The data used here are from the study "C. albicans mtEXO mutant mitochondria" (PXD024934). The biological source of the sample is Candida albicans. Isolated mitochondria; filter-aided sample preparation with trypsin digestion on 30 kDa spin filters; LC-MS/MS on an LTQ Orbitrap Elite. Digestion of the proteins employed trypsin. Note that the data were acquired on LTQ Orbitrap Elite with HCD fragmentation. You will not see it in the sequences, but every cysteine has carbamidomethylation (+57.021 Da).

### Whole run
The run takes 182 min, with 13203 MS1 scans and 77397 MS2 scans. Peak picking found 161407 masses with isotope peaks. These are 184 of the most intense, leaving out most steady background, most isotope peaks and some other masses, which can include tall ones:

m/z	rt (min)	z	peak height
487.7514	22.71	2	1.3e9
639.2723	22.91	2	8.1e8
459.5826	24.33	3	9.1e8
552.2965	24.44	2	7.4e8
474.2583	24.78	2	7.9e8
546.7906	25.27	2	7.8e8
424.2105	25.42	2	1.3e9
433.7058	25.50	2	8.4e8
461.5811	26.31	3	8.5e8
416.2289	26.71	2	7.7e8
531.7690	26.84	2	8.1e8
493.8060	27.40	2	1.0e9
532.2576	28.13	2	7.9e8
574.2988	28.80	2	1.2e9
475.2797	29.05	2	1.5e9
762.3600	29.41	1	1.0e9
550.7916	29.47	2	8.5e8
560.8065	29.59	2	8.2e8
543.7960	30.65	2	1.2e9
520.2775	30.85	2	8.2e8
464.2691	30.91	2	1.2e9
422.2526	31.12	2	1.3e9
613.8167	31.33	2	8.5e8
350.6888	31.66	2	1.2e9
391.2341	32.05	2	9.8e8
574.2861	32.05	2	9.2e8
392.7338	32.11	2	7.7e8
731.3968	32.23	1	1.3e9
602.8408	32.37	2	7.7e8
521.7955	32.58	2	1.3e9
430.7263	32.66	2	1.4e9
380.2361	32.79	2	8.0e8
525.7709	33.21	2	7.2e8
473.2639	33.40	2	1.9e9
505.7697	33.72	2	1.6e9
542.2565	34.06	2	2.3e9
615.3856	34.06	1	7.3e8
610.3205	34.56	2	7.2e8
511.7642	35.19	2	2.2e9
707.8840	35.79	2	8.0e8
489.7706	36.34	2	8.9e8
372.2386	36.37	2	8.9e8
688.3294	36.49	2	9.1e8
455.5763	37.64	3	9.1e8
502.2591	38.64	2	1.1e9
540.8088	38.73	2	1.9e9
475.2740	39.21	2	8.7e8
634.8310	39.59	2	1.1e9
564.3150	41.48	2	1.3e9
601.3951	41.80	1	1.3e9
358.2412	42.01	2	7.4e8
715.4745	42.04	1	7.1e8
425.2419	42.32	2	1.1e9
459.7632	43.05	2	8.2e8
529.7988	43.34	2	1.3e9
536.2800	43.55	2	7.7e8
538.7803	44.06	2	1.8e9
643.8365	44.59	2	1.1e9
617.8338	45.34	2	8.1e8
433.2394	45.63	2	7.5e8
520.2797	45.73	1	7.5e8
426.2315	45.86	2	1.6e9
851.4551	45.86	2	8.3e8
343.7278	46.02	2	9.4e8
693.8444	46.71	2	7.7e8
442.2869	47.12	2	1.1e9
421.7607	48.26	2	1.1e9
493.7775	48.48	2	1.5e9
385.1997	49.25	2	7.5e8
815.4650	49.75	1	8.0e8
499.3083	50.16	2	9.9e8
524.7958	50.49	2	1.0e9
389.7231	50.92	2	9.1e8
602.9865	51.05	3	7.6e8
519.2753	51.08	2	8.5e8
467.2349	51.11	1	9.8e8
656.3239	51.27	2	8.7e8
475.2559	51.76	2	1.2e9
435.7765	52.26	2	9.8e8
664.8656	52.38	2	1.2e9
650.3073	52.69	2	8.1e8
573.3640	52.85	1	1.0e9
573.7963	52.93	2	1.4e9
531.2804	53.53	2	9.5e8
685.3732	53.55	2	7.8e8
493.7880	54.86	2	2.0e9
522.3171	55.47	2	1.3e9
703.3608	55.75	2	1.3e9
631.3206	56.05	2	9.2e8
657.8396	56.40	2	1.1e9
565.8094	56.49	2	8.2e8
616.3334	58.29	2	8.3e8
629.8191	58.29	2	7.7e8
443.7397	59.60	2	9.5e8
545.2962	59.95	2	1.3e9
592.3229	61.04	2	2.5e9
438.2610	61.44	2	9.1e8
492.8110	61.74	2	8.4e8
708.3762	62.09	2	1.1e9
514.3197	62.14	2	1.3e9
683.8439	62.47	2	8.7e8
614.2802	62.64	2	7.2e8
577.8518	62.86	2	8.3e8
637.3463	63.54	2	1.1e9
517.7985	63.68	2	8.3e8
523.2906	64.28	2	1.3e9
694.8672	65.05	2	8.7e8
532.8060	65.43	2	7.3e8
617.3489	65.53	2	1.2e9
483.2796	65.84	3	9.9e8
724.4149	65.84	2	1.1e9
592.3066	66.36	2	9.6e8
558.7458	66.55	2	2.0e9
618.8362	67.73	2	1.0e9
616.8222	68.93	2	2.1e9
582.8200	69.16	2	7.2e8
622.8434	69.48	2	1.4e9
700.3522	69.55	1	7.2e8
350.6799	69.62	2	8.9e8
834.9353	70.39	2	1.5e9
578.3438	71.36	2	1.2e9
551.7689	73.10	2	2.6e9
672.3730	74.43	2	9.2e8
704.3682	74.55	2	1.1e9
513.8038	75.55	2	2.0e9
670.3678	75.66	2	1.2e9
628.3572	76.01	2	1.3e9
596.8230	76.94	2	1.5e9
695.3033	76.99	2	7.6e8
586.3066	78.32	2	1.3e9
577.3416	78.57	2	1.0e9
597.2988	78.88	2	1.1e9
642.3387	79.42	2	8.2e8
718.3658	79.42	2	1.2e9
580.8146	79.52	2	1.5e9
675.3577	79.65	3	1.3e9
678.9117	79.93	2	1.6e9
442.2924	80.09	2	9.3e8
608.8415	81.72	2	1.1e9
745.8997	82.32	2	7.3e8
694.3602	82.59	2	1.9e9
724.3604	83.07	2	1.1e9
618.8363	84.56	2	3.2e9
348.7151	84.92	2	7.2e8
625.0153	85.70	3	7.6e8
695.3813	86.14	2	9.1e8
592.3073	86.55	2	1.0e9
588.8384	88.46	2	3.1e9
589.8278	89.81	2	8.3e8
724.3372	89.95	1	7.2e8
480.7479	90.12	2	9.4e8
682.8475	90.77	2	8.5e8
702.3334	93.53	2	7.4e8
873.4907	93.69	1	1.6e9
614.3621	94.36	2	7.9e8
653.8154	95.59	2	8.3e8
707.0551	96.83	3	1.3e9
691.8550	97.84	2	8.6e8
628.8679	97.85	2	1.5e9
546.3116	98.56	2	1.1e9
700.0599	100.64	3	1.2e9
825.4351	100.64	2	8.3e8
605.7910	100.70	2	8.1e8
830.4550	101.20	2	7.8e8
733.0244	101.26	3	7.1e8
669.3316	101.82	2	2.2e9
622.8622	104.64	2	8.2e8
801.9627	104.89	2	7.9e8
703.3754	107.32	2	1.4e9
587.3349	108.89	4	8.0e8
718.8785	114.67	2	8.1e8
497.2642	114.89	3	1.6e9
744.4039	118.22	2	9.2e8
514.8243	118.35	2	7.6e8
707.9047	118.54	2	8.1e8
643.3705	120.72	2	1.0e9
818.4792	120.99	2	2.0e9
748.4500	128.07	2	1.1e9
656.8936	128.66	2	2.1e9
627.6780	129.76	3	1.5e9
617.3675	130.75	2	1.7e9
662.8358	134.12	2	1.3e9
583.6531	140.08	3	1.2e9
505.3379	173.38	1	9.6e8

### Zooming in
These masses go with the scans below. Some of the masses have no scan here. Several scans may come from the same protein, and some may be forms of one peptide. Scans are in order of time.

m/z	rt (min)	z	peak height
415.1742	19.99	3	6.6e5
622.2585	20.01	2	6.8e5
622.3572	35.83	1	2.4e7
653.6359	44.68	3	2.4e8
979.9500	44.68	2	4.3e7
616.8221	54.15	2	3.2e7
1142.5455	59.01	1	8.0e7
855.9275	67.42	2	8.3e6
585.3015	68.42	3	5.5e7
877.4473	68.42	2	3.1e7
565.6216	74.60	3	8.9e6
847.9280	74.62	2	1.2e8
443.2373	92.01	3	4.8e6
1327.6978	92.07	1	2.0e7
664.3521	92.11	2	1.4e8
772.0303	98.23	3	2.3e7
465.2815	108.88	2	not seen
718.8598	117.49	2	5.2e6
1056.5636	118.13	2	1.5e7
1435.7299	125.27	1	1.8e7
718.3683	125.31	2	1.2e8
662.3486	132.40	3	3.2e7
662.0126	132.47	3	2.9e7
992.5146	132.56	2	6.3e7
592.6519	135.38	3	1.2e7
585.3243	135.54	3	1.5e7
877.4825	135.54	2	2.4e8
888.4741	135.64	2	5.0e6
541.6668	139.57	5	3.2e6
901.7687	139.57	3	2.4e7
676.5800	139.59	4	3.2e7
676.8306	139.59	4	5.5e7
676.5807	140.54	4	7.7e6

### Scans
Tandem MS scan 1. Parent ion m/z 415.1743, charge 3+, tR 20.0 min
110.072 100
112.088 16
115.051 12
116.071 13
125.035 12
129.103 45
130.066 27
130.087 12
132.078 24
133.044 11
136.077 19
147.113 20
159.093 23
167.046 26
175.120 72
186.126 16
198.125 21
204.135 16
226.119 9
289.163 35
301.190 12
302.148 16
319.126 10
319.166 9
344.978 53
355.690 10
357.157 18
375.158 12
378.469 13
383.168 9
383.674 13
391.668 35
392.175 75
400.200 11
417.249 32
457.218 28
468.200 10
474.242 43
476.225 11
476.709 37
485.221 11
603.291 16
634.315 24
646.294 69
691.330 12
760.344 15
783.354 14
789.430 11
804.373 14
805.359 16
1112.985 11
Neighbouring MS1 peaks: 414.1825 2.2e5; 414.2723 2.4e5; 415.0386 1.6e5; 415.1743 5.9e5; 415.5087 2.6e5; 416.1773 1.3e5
Annotation: y1 +R 175.120; y2 +N 289.163; y4 +GQ 474.242; y6 +GD 646.294; y7 +H 783.354; y8²⁺ +W 485.221; y3-NH3 400.200; y4-NH3 457.218; y8-NH3²⁺ 476.709; imm. H 110.072; imm. R-NH3 112.088; imm. C(cam) 133.044; imm. W 159.093
Putative peptide: NCWHGDGQNR, 0.99
Source protein: Carnitine O-acetyltransferase, mitochondrial (CAT2, Q5AMQ5)

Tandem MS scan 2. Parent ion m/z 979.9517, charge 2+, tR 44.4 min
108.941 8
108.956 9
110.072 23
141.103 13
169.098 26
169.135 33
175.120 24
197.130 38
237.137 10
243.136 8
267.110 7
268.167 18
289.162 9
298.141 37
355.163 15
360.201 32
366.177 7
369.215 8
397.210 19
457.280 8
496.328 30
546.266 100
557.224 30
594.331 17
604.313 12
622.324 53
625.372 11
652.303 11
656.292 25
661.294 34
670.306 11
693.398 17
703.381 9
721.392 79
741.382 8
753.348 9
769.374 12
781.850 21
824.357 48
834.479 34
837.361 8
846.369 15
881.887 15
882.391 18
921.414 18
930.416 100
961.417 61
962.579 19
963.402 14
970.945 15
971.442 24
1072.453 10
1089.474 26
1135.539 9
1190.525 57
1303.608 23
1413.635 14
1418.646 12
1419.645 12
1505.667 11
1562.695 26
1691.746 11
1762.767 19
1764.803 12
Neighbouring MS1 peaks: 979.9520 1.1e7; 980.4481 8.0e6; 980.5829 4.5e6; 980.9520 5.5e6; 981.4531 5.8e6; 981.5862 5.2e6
Annotation: y1 +R 175.120; y2 +N 289.162; y3 +A 360.201; y5 +GE 546.266; y6 +D 661.294; y7 +Y 824.357; y8 +H 961.417; y9 +Q 1089.474; y10 +T 1190.525; y11 +I 1303.608; y11²⁺ 652.303; y12 +D 1418.646; y13 +S 1505.667; y14 +G 1562.695; y14²⁺ 781.850; y15 +E 1691.746; y15²⁺ 846.369; y16 +A 1762.767; y16²⁺ 881.887; y17²⁺ +P 930.416; b2 +VP 197.130; b3 +A 268.167; b4 +E 397.210; b7 +GSD 656.292; b8 +I 769.374; b11 +TQH 1135.539; b13 +YD 1413.635; y9-NH3 1072.453; y15-H2O²⁺ 837.361; y17-H2O²⁺ 921.414; a2 169.135; a4 369.215; a8 741.382; precursor-H2O²⁺ 970.945; precursor-NH3²⁺ 971.442; int PA-CO 141.103; int PA 169.098; int PAE 298.141; int PAEG 355.163; int PAEGSD 557.224; imm. H 110.072; y16²⁺+i 882.391; y12+i 1419.645
Putative peptide: VPAEGSDITQHYDGEANR, 0.99
Source protein: Carnitine O-acetyltransferase, mitochondrial (CAT2, Q5AMQ5)

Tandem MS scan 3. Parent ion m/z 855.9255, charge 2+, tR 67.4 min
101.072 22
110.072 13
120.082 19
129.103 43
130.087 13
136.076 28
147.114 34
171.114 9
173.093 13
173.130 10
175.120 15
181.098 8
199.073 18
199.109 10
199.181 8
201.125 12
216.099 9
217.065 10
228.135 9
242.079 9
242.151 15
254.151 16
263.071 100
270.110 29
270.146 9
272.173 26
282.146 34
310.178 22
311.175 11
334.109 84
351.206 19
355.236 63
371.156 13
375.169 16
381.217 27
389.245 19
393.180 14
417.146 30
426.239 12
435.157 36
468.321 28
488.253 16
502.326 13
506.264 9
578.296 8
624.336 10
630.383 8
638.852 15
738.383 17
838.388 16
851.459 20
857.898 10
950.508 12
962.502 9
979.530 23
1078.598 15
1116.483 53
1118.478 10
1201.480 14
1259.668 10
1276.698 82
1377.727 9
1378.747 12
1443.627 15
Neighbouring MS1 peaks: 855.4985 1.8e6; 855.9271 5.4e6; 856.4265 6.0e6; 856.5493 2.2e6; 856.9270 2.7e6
Annotation: y1 +K 147.114; y2 +Y 310.178; y5 +NTV 624.336; y6 +N 738.383; y7²⁺ +L 426.239; y8 +Q 979.530; y9 +V 1078.598; y11 +PT 1276.698; y11²⁺ 638.852; b2 +M[Oxidation]D 263.071; b3 +A 334.109; b4 +T 435.157; y1-H2O 129.103; y1-NH3 130.087; y8-NH3 962.502; y11-NH3 1259.668; b2-CH4SO 199.073; b3-CH4SO 270.110; b4-CH4SO 371.156; b4-H2O 417.146; int TP-CO 171.114; int AT 173.093; int TV-CO 173.130; int TP-H2O 181.098; int TP 199.109; int TV 201.125; int NT 216.099; int VQ 228.135; int QL 242.151; int ATP 270.146; imm. Q 101.072; imm. Y 136.076
Putative peptide: M[Oxidation]DATPTVQLNNTVYK, 0.99
Source protein: Carnitine O-acetyltransferase, mitochondrial (CAT2, Q5AMQ5)

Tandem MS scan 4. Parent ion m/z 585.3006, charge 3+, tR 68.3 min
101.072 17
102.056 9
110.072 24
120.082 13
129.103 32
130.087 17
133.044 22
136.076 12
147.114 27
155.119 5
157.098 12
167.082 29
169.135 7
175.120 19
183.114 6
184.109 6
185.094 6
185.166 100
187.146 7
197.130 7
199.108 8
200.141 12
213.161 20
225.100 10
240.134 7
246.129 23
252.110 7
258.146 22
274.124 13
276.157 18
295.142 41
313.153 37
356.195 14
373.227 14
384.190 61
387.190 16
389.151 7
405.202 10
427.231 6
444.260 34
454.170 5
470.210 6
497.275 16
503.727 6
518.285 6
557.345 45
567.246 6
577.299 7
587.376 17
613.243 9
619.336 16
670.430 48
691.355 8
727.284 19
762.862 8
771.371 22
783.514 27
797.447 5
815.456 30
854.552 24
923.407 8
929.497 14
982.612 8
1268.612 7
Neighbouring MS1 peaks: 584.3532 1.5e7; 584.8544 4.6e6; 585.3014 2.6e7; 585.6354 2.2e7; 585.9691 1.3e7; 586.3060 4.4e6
Annotation: y1 +K 147.114; y2 +E 276.157; y3 +E 405.202; y4 +I 518.285; y5 +T 619.336; y7 +PV 815.456; y8 +N 929.497; y10²⁺ +SH 577.299; y11 +D 1268.612; y12²⁺ +L 691.355; y13²⁺ +C 771.371; b2 +VI 213.161; y1-H2O 129.103; y1-NH3 130.087; y2-H2O 258.146; y3-H2O 387.190; y7-H2O 797.447; y13-NH3²⁺ 762.862; a2 185.166; int CLD 389.151; int DSHN 454.170; imm. E 102.056; imm. H 110.072; imm. C(cam) 133.044
Putative peptide: VICLDSHNPVTIEEK, 0.99
Source protein: Carnitine O-acetyltransferase, mitochondrial (CAT2, Q5AMQ5)

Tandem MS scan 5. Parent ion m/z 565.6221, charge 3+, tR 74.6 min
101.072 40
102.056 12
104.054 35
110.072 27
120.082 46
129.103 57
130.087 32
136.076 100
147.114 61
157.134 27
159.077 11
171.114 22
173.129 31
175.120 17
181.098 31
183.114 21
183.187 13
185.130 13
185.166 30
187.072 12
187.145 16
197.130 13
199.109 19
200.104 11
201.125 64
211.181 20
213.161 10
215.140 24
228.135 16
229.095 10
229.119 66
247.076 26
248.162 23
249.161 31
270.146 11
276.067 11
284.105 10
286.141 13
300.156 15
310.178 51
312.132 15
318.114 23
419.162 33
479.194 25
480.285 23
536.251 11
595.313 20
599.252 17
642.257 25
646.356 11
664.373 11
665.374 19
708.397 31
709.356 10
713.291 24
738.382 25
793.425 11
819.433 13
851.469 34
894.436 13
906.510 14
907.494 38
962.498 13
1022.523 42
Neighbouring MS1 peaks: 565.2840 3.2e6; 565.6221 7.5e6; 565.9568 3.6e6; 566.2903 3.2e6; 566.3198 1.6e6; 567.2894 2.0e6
Compared with scan 3, this peptide measures about 15.99 Da lighter. Shared peaks include that scan's y1, y2 and y6. Moved by the same mass: that scan's b2 to 247.076, b3 to 318.114, b4 to 419.162.
Annotation: y1 +K 147.114; y2 +Y 310.178; y6 738.382; y7 +L 851.469; b2 +MD 247.076; b3 +A 318.114; b4 +T 419.162; y1-H2O 129.103; y1-NH3 130.087; y8-NH3 962.498; b6-H2O 599.252; int ATP 270.146; int TPT 300.156; imm. Q 101.072; imm. M 104.054; imm. Y 136.076
Putative peptide: MDATPTVQLNNTVYK, 0.99
Source protein: Carnitine O-acetyltransferase, mitochondrial (CAT2, Q5AMQ5)

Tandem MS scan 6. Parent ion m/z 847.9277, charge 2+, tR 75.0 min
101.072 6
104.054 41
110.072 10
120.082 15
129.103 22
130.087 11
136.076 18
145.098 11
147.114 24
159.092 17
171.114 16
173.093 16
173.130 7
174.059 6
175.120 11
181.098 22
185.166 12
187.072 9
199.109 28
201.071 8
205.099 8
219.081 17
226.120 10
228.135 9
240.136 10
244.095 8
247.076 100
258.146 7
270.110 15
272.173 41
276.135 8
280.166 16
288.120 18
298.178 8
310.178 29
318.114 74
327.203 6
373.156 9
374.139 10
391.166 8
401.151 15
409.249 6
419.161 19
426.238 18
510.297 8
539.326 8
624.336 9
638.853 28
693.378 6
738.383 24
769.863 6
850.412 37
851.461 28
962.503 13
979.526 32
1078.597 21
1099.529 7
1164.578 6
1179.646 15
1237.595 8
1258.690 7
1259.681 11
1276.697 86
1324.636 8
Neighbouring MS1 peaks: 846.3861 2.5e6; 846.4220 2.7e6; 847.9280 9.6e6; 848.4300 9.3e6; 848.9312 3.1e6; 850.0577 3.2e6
Same neutral mass as scan 5, at another charge and at about the same time. The peaks in common include scan 5's b2, b3, b4, y1, y2, y6 and y7.
Annotation: y1 +K 147.114; y2 +Y 310.178; y3 +V 409.249; y4 +T 510.297; y5 +N 624.336; y6 +N 738.383; y7 +L 851.461; y7²⁺ 426.238; y8 +Q 979.526; y9 +V 1078.597; y10 +T 1179.646; y11 +P 1276.697; y11²⁺ 638.853; b2 +MD 247.076; b3 +A 318.114; b4 +T 419.161; y1-H2O 129.103; y1-NH3 130.087; y8-NH3 962.503; y11-H2O 1258.690; y11-NH3 1259.681; b4-H2O 401.151; a2 219.081; a4 391.166; int AT-CO 145.098; int TP-CO 171.114; int AT 173.093; int TP-H2O 181.098; int DA 187.072; int TP 199.109; int VQ 228.135; int DAT-H2O 270.110; int PTV-H2O 280.166; int DAT 288.120; int PTV 298.178; int PTVQL 539.326; imm. Q 101.072; imm. M 104.054; imm. Y 136.076
Putative peptide: MDATPTVQLNNTVYK, 0.99
Source protein: Carnitine O-acetyltransferase, mitochondrial (CAT2, Q5AMQ5)

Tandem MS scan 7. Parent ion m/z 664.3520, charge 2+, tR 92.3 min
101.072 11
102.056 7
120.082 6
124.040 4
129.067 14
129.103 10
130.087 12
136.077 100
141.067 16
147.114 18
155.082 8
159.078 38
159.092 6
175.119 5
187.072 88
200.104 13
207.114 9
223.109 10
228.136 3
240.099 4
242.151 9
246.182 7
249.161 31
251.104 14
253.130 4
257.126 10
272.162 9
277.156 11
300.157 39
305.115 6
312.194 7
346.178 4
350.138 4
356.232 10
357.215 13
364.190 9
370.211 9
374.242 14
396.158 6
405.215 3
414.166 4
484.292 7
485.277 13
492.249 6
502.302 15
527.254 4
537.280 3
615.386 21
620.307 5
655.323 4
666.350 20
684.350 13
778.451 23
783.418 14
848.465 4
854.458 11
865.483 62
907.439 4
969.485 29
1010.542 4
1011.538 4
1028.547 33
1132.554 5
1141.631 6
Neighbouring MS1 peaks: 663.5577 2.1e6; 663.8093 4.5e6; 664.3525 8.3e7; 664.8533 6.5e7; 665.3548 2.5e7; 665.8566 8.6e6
Annotation: y1 +K 147.114; y2 +V 246.182; y3 +Q 374.242; y4 +Q 502.302; y5 +L 615.386; y6 +Y 778.451; y7 +S 865.483; y8 +Y 1028.547; y9 +L 1141.631; b2 +GE 187.072; b3 +L 300.157; y1-H2O 129.103; y1-NH3 130.087; y3-H2O 356.232; y3-NH3 357.215; y4-H2O 484.292; y4-NH3 485.277; y8-H2O 1010.542; a2 159.078; a3 272.162; int YS-CO 223.109; int QV 228.136; int LQ 242.151; int LY-CO 249.161; int YS 251.104; int QQ 257.126; int LY 277.156; int LYS-H2O 346.178; int LYS 364.190; int LQQ 370.211; int YSY-H2O 396.158; int YLQ 405.215; int YSY 414.166; int SYLQ 492.249; int LYSY 527.254; imm. Q 101.072; imm. E 102.056; imm. Y 136.077; y8-H2O+i 1011.538
Putative peptide: GELYSYLQQVK, 0.99
Source protein: Carnitine O-acetyltransferase, mitochondrial (CAT2, Q5AMQ5)

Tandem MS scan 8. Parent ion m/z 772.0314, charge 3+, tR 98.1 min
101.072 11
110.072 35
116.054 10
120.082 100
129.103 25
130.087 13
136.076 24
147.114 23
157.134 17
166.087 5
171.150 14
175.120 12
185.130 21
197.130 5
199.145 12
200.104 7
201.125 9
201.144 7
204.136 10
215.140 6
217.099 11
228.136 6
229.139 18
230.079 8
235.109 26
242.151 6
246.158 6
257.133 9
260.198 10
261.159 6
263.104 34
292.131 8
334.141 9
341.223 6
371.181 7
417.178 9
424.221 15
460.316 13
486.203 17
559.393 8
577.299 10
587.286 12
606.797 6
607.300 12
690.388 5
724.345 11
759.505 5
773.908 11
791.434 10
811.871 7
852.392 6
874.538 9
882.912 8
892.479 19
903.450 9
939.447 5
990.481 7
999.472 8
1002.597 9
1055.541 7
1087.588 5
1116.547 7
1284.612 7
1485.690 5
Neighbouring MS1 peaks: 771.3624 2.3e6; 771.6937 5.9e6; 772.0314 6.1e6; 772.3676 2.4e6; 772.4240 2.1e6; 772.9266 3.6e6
Annotation: y1 +K 147.114; y2 +G 204.136; y4 +GY 424.221; y5 +Y 587.286; y6 +H 724.345; y8 +FQ 999.472; y13²⁺ 811.871; y15²⁺ +AA 882.912; y16²⁺ +I 939.447; b2 +FD 263.104; b3 +A 334.141; y1-H2O 129.103; y1-NH3 130.087; b4-H2O 417.178; a2 235.109; int IA-CO 157.134; int IA 185.130; int TI-H2O 197.130; int TI 215.140; int IF 261.159; imm. Q 101.072; imm. H 110.072; imm. F 120.082; imm. Y 136.076
Putative peptide: FDATIAAHDEEIFQHYGYGK with an M+2 precursor, 0.99
Source protein: Carnitine O-acetyltransferase, mitochondrial (CAT2, Q5AMQ5)

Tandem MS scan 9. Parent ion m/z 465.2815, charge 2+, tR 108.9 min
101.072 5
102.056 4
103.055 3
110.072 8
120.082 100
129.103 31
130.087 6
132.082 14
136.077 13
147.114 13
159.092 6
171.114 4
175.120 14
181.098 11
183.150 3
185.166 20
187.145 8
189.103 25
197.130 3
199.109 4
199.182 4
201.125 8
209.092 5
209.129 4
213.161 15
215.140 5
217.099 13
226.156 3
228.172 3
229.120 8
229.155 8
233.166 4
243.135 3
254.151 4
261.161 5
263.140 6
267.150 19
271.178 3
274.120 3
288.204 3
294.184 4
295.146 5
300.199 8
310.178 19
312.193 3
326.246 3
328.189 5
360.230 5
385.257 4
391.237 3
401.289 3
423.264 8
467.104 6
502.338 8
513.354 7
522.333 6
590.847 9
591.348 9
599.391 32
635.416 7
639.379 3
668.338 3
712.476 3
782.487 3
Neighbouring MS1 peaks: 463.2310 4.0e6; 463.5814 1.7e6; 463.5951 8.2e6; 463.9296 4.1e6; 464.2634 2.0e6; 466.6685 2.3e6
Annotation: y1 +K 147.114; y2 +Y 310.178; y3 +I 423.264; y4 +V 522.333; y5 +I 635.416; y6 +F 782.487; b2 +FF 295.146; y1-H2O 129.103; y1-NH3 130.087; a2 267.150; int IVI 326.246; int FIV 360.230; imm. F 120.082; imm. Y 136.077
Putative peptide: FFIVIYK, 0.99
Source protein: Carnitine O-acetyltransferase, mitochondrial (CAT2, Q5AMQ5)

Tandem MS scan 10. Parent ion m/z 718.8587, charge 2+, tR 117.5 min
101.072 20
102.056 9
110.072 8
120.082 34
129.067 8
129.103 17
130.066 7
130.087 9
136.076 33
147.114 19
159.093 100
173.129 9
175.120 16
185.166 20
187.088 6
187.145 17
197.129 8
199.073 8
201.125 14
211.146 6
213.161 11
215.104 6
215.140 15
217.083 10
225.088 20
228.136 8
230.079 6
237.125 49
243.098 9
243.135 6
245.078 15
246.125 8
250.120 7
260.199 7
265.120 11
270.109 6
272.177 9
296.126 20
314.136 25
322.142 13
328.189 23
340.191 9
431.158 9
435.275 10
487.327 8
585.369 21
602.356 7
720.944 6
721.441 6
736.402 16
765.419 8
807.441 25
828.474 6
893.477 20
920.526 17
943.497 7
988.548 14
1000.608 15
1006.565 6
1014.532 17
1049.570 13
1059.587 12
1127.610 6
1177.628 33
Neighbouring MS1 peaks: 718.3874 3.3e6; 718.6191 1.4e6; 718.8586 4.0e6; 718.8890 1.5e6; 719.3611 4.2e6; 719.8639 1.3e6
Annotation: y1 +K 147.114; y2 +L 260.199; y4 +NL 487.327; y5 +N[Deamidated] 602.356; y6 +Y 765.419; y8 +GA 893.477; y9 +L 1006.565; b2 +DE 245.078; b3 +W 431.158; y1-H2O 129.103; y1-NH3 130.087; a2 217.083; imm. E 102.056; imm. Y 136.076; imm. W 159.093
Putative peptide: DEWLGAYN[Deamidated]NLLK, 0.95
Source protein: Carnitine O-acetyltransferase, mitochondrial (CAT2, Q5AMQ5)

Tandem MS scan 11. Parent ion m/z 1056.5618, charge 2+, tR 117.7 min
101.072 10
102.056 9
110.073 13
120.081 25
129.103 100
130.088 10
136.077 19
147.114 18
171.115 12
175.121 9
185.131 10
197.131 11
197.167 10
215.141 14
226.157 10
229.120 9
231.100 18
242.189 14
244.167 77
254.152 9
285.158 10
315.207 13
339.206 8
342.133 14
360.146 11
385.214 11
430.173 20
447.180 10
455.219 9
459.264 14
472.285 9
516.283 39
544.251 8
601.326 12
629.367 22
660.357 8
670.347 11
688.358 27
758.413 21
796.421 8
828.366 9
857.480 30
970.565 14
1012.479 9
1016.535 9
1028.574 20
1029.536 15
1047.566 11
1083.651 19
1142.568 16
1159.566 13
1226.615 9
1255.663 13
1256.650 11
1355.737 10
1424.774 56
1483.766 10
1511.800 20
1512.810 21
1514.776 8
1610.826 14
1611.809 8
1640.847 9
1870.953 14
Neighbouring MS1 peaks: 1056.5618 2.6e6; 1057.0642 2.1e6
Annotation: y1 +K 147.114; y2 +P 244.167; y3 +A 315.207; y5 +GS 459.264; y6 +G 516.283; y7 +I 629.367; y8 +E 758.413; y9 +V 857.480; y10 +I 970.565; y11 +L 1083.651; y14 +PED 1424.774; y15 +S 1511.800; y16 +E 1640.847; y18 +TE 1870.953; b2 +KI 242.189; b4 +TE 472.285; b5 +E 601.326; b6 +S 688.358; b10 1142.568; b11 +I 1255.663; b13 +VE 1483.766; y1-H2O 129.103; y1-NH3 130.088; y2-H2O 226.157; y4-NH3 385.214; b6-H2O 670.347; precursor-H2O²⁺ 1047.566; int IG 171.115; int IT-H2O 197.131; int IT 215.141; int DL 229.120; int TE 231.100; int PED 342.133; int TEE 360.146; int PEDL 455.219; imm. E 102.056; y15+i 1512.810
Putative peptide: KITEESPEDLIVEIGGSAPK, 0.99
Source protein: Carnitine O-acetyltransferase, mitochondrial (CAT2, Q5AMQ5)

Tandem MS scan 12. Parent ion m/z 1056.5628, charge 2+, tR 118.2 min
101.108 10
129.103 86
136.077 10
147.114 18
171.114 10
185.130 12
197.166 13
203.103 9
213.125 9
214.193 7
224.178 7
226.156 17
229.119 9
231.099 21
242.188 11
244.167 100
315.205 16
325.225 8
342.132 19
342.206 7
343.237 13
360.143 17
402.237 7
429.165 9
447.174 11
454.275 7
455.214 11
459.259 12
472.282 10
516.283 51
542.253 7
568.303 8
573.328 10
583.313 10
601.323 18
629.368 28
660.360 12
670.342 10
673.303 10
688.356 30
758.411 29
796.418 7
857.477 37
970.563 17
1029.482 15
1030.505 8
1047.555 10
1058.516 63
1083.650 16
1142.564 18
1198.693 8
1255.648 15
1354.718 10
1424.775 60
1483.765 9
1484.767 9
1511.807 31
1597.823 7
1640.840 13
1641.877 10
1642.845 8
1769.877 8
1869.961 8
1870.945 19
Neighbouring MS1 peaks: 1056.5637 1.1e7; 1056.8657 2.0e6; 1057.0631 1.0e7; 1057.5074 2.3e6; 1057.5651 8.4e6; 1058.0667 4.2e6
Same precursor as scan 11. Recurring here: that scan's y8, y9, y10, y11, y14, y15, y16 and y18.
Annotation: y1 +K 147.114; y2 +P 244.167; y3 +A 315.205; y4 +S 402.237; y5 +G 459.259; y6 +G 516.283; y7 +I 629.368; y8 +E 758.411; y9 +V 857.477; y10 +I 970.563; y11 +L 1083.650; y14 +PED 1424.775; y15 +S 1511.807; y16 +E 1640.840; y18 +TE 1870.945; b2 +KI 242.188; b3 +T 343.237; b4 +E 472.282; b5 +E 601.323; b6 +S 688.356; b9 +PED 1029.482; b10 +L 1142.564; b11 +I 1255.648; b12 +V 1354.718; b13 +E 1483.765; y1-H2O 129.103; y2-H2O 226.156; b2-H2O 224.178; b3-H2O 325.225; b5-H2O 583.313; b6-H2O 670.342; a1 101.108; a2 214.193; a5 573.328; a6 660.360; precursor-H2O²⁺ 1047.555; int IG 171.114; int TE-CO 203.103; int DL 229.119; int TE 231.099; int PED 342.132; int DLI 342.206; int TEE 360.143; int SPED 429.165; int TEES 447.174; int PEDL 455.214; int PEDLI 568.303; b13+i 1484.767
Putative peptide: KITEESPEDLIVEIGGSAPK, 0.99
Source protein: Carnitine O-acetyltransferase, mitochondrial (CAT2, Q5AMQ5)

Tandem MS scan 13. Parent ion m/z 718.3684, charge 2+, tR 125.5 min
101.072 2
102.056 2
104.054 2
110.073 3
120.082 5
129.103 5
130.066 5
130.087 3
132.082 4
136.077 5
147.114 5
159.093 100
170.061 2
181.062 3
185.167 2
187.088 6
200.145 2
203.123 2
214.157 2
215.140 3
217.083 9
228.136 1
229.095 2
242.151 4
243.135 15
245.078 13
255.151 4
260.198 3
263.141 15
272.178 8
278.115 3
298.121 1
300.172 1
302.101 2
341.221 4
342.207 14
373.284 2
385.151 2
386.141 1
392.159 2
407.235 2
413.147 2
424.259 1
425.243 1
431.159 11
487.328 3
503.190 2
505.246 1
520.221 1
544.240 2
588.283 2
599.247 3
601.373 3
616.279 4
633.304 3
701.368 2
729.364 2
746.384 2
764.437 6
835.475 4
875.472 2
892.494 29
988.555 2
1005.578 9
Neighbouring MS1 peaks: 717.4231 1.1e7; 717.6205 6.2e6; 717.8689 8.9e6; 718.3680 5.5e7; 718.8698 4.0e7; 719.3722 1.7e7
Against scan 10, the neutral mass is about 0.98 Da lighter. Shared peaks include that scan's b2, b3, y1, y2 and y4. Shifted by that mass: that scan's y5 to 601.373, y6 to 764.437, y8 to 892.494, y9 to 1005.578.
Annotation: y1 +K 147.114; y2 +L 260.198; y3 +L 373.284; y4 +N 487.328; y5 +N 601.373; y6 +Y 764.437; y7 +A 835.475; y8 +G 892.494; y9 +L 1005.578; b2 +DE 245.078; b3 +W 431.159; b4 +L 544.240; y1-H2O 129.103; y1-NH3 130.087; y8-NH3 875.472; y9-NH3 988.555; b3-H2O 413.147; a2 217.083; int NL 228.136; int NN 229.095; int LGA 242.151; int WL-CO 272.178; int YN 278.115; int WL 300.172; int NLL 341.221; int YNN 392.159; int YNNL 505.246; imm. E 102.056; imm. Y 136.077; imm. W 159.093
Putative peptide: DEWLGAYNNLLK, 0.99
Source protein: Carnitine O-acetyltransferase, mitochondrial (CAT2, Q5AMQ5)

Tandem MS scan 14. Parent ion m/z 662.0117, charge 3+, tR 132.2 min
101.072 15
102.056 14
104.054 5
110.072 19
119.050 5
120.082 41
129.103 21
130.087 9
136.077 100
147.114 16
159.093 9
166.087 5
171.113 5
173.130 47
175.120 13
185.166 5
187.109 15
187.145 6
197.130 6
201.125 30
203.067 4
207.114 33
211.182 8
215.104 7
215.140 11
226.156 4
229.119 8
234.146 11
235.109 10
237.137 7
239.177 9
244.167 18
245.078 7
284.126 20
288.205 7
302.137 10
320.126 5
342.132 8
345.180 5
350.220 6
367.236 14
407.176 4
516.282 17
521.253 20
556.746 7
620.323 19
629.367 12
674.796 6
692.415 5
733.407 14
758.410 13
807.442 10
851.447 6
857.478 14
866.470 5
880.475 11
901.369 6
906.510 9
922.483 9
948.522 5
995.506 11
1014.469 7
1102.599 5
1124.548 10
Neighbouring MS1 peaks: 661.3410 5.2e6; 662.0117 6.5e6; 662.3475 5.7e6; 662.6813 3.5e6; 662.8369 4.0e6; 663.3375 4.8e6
Compared with scan 11, this peptide measures about 128.10 Da lighter. Recurring here: scan 11's y1, y2, y6, y7, y8 and y9. Shifted by that mass: scan 11's b10 to 1014.469 (b9 here).
Annotation: y1 +K 147.114; y2 +P 244.167; y6 516.282; y7 +I 629.367; y8 +E 758.410; y9 +V 857.478; b2 +IT 215.140; b9 1014.469; y1-H2O 129.103; y1-NH3 130.087; y2-H2O 226.156; b2-H2O 197.130; a2 187.145; imm. E 102.056
Putative peptide: ITEESPEDLIVEIGGSAPK, 0.99
Source protein: Carnitine O-acetyltransferase, mitochondrial (CAT2, Q5AMQ5)

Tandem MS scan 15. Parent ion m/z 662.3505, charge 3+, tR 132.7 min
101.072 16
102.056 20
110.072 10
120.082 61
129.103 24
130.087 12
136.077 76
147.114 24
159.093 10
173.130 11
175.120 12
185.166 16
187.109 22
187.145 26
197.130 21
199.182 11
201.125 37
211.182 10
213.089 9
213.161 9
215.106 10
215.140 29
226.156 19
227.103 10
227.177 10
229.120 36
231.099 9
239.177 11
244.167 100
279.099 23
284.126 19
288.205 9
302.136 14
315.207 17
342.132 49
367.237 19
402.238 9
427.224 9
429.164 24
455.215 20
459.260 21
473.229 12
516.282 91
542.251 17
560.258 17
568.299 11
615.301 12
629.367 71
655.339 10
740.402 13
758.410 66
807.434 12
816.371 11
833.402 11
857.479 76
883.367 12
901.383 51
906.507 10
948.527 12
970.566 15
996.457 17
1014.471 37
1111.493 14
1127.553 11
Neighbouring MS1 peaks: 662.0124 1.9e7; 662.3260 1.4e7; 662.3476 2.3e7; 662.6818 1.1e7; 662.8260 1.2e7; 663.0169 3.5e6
Annotation: y1 +K 147.114; y2 +P 244.167; y3 +A 315.207; y4 +S 402.238; y5 +G 459.260; y6 +G 516.282; y7 +I 629.367; y8 +E 758.410; y9 +V 857.479; y10 +I 970.566; b2 +IT 215.140; b4 +EE 473.229; b5 +S 560.258; b8 +PED 901.383; b9 +L 1014.471; b10 +I 1127.553; y1-H2O 129.103; y1-NH3 130.087; y2-H2O 226.156; y8-H2O 740.402; b2-H2O 197.130; b4-H2O 455.215; b5-H2O 542.251; b8-H2O 883.367; b9-H2O 996.457; a2 187.145; int IV-CO 185.166; int LI-CO 199.182; int DL-CO 201.125; int TE-H2O 213.089; int IV 213.161; int PE 227.103; int LI 227.177; int DL 229.120; int TE 231.099; int PED 342.132; int SPED 429.164; int PEDLI 568.299; imm. E 102.056
Putative peptide: ITEESPEDLIVEIGGSAPK with an M+1 precursor, 0.99
Source protein: Carnitine O-acetyltransferase, mitochondrial (CAT2, Q5AMQ5)

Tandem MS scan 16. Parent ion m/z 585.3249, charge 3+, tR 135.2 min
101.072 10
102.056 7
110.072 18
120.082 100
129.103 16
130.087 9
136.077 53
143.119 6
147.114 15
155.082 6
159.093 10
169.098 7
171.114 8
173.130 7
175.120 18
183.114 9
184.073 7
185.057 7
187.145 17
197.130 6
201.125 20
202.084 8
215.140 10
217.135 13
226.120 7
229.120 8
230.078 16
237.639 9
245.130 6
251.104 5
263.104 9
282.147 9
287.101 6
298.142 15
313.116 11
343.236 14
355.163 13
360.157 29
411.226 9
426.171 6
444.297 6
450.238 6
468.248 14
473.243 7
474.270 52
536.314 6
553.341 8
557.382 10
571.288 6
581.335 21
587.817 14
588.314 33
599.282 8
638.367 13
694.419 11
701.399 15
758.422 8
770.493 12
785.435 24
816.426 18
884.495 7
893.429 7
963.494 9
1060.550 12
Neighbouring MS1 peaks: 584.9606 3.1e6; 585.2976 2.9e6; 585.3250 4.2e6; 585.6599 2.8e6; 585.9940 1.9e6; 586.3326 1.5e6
Annotation: y1 +R 175.120; y4 +PTT 474.270; y4²⁺ 237.639; y5 +N 588.314; y6 +I 701.399; y7 +D 816.426; y8 +F 963.494; y9 +P 1060.550; b2 +IG 171.114; b5 +PAE 468.248; b6 +I 581.335; b7 +L 694.419; y5-NH3 571.288; y8-H2O²⁺ 473.243; b5-H2O 450.238; a2 143.119; a6 553.341; int GP 155.082; int PA 169.098; int DI-CO 201.125; int PF-CO 217.135; int GPA 226.120; int DI 229.120; int PF 245.130; int FD 263.104; int PAE 298.142; int GPAE 355.163; int PFD 360.157; int PAEI 411.226; imm. E 102.056; imm. F 120.082
Putative peptide: IGPAEILPFDINPTTR, 0.99
Source protein: Carnitine O-acetyltransferase, mitochondrial (CAT2, Q5AMQ5)

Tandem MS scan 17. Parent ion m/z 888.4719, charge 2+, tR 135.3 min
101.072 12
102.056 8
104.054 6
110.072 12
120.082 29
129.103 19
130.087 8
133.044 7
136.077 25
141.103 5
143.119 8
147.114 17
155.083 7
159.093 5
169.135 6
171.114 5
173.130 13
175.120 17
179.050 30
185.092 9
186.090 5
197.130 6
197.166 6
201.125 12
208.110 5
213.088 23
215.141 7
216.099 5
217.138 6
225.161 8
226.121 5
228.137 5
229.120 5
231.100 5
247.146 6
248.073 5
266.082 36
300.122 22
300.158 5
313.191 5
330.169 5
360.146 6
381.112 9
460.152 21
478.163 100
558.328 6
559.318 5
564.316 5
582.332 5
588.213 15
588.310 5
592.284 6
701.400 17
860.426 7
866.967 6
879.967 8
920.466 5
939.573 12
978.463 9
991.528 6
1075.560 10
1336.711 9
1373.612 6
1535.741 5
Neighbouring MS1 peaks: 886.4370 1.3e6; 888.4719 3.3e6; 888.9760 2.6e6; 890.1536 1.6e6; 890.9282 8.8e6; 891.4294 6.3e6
Annotation: y1 +R 175.120; y5 588.310; y6 +I 701.400; b2 +IG 171.114; b10 1075.560; a2 143.119; precursor-NH3²⁺ 879.967; imm. F 120.082
Putative peptide: IGPAEILPFDINPTTR with a sodium ion in place of a proton (+21.982 Da); the site is not settled, 0.40
Source protein: Carnitine O-acetyltransferase, mitochondrial (CAT2, Q5AMQ5), if the peptide is right

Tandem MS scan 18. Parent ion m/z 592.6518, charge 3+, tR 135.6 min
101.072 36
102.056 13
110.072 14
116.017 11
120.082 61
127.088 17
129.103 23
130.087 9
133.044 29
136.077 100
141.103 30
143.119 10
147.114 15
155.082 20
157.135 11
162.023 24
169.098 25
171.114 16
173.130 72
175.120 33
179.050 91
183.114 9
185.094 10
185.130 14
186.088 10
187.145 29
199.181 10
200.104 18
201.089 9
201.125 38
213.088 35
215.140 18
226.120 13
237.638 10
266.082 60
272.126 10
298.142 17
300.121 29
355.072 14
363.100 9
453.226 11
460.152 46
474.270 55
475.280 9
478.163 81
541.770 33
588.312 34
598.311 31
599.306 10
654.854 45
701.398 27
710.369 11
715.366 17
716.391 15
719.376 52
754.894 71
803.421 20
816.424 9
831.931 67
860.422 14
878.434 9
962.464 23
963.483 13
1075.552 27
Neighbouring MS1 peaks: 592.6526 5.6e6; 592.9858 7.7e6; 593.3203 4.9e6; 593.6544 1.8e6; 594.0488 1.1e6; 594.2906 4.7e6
Annotation: none made
Putative peptide: no confident match

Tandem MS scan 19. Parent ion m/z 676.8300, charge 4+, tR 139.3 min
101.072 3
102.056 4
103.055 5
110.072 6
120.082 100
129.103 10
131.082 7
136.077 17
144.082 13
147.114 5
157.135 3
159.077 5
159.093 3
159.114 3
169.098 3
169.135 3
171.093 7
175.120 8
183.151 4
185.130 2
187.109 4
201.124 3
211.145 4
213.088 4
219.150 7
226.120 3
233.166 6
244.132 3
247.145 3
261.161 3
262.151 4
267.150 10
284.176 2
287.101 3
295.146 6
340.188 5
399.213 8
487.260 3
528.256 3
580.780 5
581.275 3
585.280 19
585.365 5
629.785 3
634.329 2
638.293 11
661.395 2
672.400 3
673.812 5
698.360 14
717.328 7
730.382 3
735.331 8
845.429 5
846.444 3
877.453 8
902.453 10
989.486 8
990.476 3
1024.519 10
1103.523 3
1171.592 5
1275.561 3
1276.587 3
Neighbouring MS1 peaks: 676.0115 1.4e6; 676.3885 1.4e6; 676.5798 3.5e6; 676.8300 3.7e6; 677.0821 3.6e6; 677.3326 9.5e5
Annotation: y1 +R 175.120; y2 +S 262.151; y3 +H 399.213; y4 +E 528.256; y5 +G 585.280; y6 +L 698.360; y7 +F 845.429; y8 +G 902.453; y9 +S 989.486; y10 +N 1103.523; y11²⁺ +G 580.780; y12²⁺ +N[Deamidated] 638.293; y13²⁺ +A 673.812; y14²⁺ +S 717.328; b2 +FF 295.146; b7 877.453; b8 +F 1024.519; b9 +F 1171.592; y12-NH3²⁺ 629.785; a2 267.150; int SA-CO 131.082; int SA 159.077; int VS-CO 159.114; int VS-H2O 169.098; int PL-CO 183.151; int VS 187.109; int PL 211.145; int FV-CO 219.150; int FL-CO 233.166; int DK 244.132; int FV 247.145; int FL 261.161; int N[Deamidated]GN 287.101; int PLE 340.188; int PLEF 487.260; int PLEFF 634.329; imm. E 102.056; imm. H 110.072; imm. F 120.082
Putative peptide: FFDKPLEFFVSAN[Deamidated]GNSGFLGEHSR with an M+1 precursor, 0.85
Source protein: Carnitine O-acetyltransferase, mitochondrial (CAT2, Q5AMQ5)

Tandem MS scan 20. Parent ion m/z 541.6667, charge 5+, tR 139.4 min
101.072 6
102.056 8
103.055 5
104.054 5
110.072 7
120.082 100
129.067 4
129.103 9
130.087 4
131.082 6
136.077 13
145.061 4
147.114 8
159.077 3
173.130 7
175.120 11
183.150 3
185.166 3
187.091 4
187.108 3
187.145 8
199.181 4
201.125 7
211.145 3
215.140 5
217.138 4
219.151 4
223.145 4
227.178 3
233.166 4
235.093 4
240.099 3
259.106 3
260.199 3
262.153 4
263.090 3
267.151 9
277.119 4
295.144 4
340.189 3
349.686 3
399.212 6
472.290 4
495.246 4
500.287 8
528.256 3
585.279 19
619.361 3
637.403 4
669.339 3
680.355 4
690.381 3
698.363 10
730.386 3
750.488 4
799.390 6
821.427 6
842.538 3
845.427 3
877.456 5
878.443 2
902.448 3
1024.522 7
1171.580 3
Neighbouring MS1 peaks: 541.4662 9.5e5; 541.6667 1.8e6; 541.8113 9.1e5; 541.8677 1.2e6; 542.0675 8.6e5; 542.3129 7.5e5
Annotation: y1 +R 175.120; y2 +S 262.153; y3 +H 399.212; y4 +E 528.256; y5 +G 585.279; y6 +L 698.363; y6²⁺ 349.686; y7 +F 845.427; y8 +G 902.448; y9²⁺ +S 495.246; b2 +FF 295.144; b7 877.456; b8 +F 1024.522; b9 +F 1171.580; y6-H2O 680.355; a2 267.151; int SA-CO 131.082; int SG 145.061; int SA 159.077; int PL-CO 183.150; int VS 187.108; int PL 211.145; int GNS 259.106; int EF 277.119; int PLE 340.189; imm. E 102.056; imm. H 110.072; imm. F 120.082
Putative peptide: FFDKPLEFFVSAN[Deamidated]GNSGFLGEHSR with an M+1 precursor, 0.70; or FFDKPLEFFVSANGN[Deamidated]SGFLGEHSR with an M+1 precursor, 0.15
Source protein: Carnitine O-acetyltransferase, mitochondrial (CAT2, Q5AMQ5)

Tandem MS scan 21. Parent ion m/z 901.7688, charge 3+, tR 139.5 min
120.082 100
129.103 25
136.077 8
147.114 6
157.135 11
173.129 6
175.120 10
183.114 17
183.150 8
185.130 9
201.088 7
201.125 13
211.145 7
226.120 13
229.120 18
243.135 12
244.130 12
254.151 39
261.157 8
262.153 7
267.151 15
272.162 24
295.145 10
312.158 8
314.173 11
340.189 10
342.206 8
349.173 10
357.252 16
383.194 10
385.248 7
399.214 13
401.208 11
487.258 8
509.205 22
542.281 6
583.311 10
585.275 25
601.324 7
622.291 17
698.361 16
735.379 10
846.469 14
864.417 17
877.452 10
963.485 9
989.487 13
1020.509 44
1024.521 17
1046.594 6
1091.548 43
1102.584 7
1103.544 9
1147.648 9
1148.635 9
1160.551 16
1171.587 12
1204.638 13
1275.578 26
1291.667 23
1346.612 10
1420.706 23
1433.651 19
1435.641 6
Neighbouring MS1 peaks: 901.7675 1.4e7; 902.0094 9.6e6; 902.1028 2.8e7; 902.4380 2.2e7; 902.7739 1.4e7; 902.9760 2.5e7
Annotation: y1 +R 175.120; y2 +S 262.153; y3 +H 399.214; y5 +GE 585.275; y6 +L 698.361; y9 +SGF 989.487; y10 +N 1103.544; y11 +G 1160.551; y12 +N[Deamidated] 1275.578; y13 +A 1346.612; y14 +S 1433.651; b2 +FF 295.145; b7 877.452; b8 +F 1024.521; b9 +F 1171.587; a2 267.151; int PLE 340.189; int PLEF 487.258; imm. F 120.082
Putative peptide: FFDKPLEFFVSAN[Deamidated]GNSGFLGEHSR, 0.99
Source protein: Carnitine O-acetyltransferase, mitochondrial (CAT2, Q5AMQ5)

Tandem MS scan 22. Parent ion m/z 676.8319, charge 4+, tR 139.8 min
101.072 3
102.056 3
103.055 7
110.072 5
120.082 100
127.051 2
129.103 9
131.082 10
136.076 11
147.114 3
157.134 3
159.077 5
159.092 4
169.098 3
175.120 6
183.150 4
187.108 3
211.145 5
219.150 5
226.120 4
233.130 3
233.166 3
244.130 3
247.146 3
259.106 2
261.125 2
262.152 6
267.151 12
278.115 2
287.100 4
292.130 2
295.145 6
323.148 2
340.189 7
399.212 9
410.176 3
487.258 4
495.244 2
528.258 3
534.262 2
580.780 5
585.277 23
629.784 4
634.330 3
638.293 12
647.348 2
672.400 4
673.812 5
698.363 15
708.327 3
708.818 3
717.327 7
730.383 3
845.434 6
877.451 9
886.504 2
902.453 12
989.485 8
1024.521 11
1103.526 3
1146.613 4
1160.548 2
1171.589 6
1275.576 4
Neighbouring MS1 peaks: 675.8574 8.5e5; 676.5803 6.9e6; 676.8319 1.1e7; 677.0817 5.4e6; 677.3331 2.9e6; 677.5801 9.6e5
Annotation: y1 +R 175.120; y2 +S 262.152; y3 +H 399.212; y4 +E 528.258; y5 +G 585.277; y6 +L 698.363; y7 +F 845.434; y8 +G 902.453; y9 +S 989.485; y9²⁺ 495.244; y10 +N 1103.526; y11 +G 1160.548; y11²⁺ 580.780; y12 +N[Deamidated] 1275.576; y12²⁺ 638.293; y13²⁺ +A 673.812; y14²⁺ +S 717.327; b2 +FF 295.145; b3 +D 410.176; b7 877.451; b8 +F 1024.521; b9 +F 1171.589; y12-NH3²⁺ 629.784; y14-H2O²⁺ 708.327; y14-NH3²⁺ 708.818; b4-NH3²⁺ 261.125; a2 267.151; int SA-CO 131.082; int SA 159.077; int VS-H2O 169.098; int PL-CO 183.150; int VS 187.108; int PL 211.145; int FV-CO 219.150; int DK 244.130; int FV 247.146; int GNS 259.106; int N[Deamidated]GN 287.100; int SGF 292.130; int PLE 340.189; int PLEF 487.258; int PLEFF 634.330; imm. E 102.056; imm. H 110.072; imm. F 120.082
Putative peptide: FFDKPLEFFVSAN[Deamidated]GNSGFLGEHSR with an M+1 precursor, 0.90
Source protein: Carnitine O-acetyltransferase, mitochondrial (CAT2, Q5AMQ5)

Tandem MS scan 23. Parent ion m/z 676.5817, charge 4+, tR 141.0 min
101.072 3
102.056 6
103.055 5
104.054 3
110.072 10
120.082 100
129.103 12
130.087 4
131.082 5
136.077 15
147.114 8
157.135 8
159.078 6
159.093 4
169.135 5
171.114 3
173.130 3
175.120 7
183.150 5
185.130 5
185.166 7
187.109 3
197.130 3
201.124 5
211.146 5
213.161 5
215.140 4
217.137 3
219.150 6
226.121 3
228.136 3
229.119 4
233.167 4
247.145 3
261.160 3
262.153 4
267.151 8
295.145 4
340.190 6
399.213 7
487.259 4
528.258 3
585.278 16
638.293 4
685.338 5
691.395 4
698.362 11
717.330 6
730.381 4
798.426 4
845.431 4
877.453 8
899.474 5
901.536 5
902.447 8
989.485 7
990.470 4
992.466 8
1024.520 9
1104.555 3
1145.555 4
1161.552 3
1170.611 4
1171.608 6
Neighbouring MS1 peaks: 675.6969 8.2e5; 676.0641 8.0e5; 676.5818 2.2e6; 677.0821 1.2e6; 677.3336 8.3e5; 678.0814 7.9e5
The same neutral mass as scan 21, at another charge. Shared peaks include scan 21's b7, b8, y1, y2, y3, y5, y6 and y9.
Annotation: y1 +R 175.120; y2 +S 262.153; y3 +H 399.213; y4 +E 528.258; y5 +G 585.278; y6 +L 698.362; y7 +F 845.431; y8 +G 902.447; y9 +S 989.485; y12²⁺ +N[Deamidated]GN 638.293; y14²⁺ +SA 717.330; b2 +FF 295.145; b7 877.453; b8 +F 1024.520; a2 267.151; int SA-CO 131.082; int SA 159.078; int LG 171.114; int PL-CO 183.150; int VS 187.109; int PL 211.146; int FV-CO 219.150; int FL-CO 233.167; int FV 247.145; int FL 261.160; int PLE 340.190; int PLEF 487.259; imm. E 102.056; imm. H 110.072; imm. F 120.082
Putative peptide: FFDKPLEFFVSAN[Deamidated]GNSGFLGEHSR, 0.65; or FFDKPLEFFVSANGN[Deamidated]SGFLGEHSR, 0.25
Source protein: Carnitine O-acetyltransferase, mitochondrial (CAT2, Q5AMQ5)

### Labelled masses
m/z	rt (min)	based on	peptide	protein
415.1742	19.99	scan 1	NCWHGDGQNR	CAT2
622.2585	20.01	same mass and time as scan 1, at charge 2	NCWHGDGQNR	CAT2
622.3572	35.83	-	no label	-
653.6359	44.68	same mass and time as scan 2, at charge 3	VPAEGSDITQHYDGEANR	CAT2
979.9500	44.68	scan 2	VPAEGSDITQHYDGEANR	CAT2
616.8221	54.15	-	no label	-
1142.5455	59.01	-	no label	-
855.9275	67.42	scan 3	M[Oxidation]DATPTVQLNNTVYK	CAT2
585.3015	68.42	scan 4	VICLDSHNPVTIEEK	CAT2
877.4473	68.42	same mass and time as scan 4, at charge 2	VICLDSHNPVTIEEK	CAT2
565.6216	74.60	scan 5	MDATPTVQLNNTVYK	CAT2
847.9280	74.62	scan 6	MDATPTVQLNNTVYK	CAT2
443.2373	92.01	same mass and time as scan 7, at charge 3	GELYSYLQQVK	CAT2
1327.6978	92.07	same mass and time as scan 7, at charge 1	GELYSYLQQVK	CAT2
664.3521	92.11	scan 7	GELYSYLQQVK	CAT2
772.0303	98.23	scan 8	FDATIAAHDEEIFQHYGYGK with an M+2 precursor	CAT2
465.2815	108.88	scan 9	FFIVIYK	CAT2
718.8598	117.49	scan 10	DEWLGAYN[Deamidated]NLLK	CAT2
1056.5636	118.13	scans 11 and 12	KITEESPEDLIVEIGGSAPK	CAT2
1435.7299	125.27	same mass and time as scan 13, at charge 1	DEWLGAYNNLLK	CAT2
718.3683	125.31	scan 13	DEWLGAYNNLLK	CAT2
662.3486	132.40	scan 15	ITEESPEDLIVEIGGSAPK with an M+1 precursor	CAT2
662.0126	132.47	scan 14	ITEESPEDLIVEIGGSAPK	CAT2
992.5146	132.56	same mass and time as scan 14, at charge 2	ITEESPEDLIVEIGGSAPK	CAT2
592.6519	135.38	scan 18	no label	-
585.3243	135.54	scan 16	IGPAEILPFDINPTTR	CAT2
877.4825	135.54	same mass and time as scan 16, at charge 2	IGPAEILPFDINPTTR	CAT2
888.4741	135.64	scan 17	IGPAEILPFDINPTTR with a sodium ion in place of a proton (+21.982 Da); the site is not settled (only a guess)	CAT2, if the peptide is right
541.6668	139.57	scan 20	FFDKPLEFFVSAN[Deamidated]GNSGFLGEHSR with an M+1 precursor (uncertain)	CAT2
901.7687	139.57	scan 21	FFDKPLEFFVSAN[Deamidated]GNSGFLGEHSR	CAT2
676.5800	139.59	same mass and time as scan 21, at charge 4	FFDKPLEFFVSAN[Deamidated]GNSGFLGEHSR	CAT2
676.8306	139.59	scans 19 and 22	FFDKPLEFFVSAN[Deamidated]GNSGFLGEHSR with an M+1 precursor	CAT2
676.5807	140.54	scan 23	FFDKPLEFFVSAN[Deamidated]GNSGFLGEHSR (site uncertain)	CAT2

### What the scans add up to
- Scans 1, 2, 3, 4, 5, 6, 7, 8, 9, 10, 11, 12, 13, 14, 15, 16, 19, 20, 21, 22 and 23: 12 peptides of Carnitine O-acetyltransferase, mitochondrial (CAT2, Q5AMQ5). These scans cover residues 193-217, 236-246, 265-276, 293-307, 310-394 and 404-423 of its 632 residues. Scan 17 may belong here too.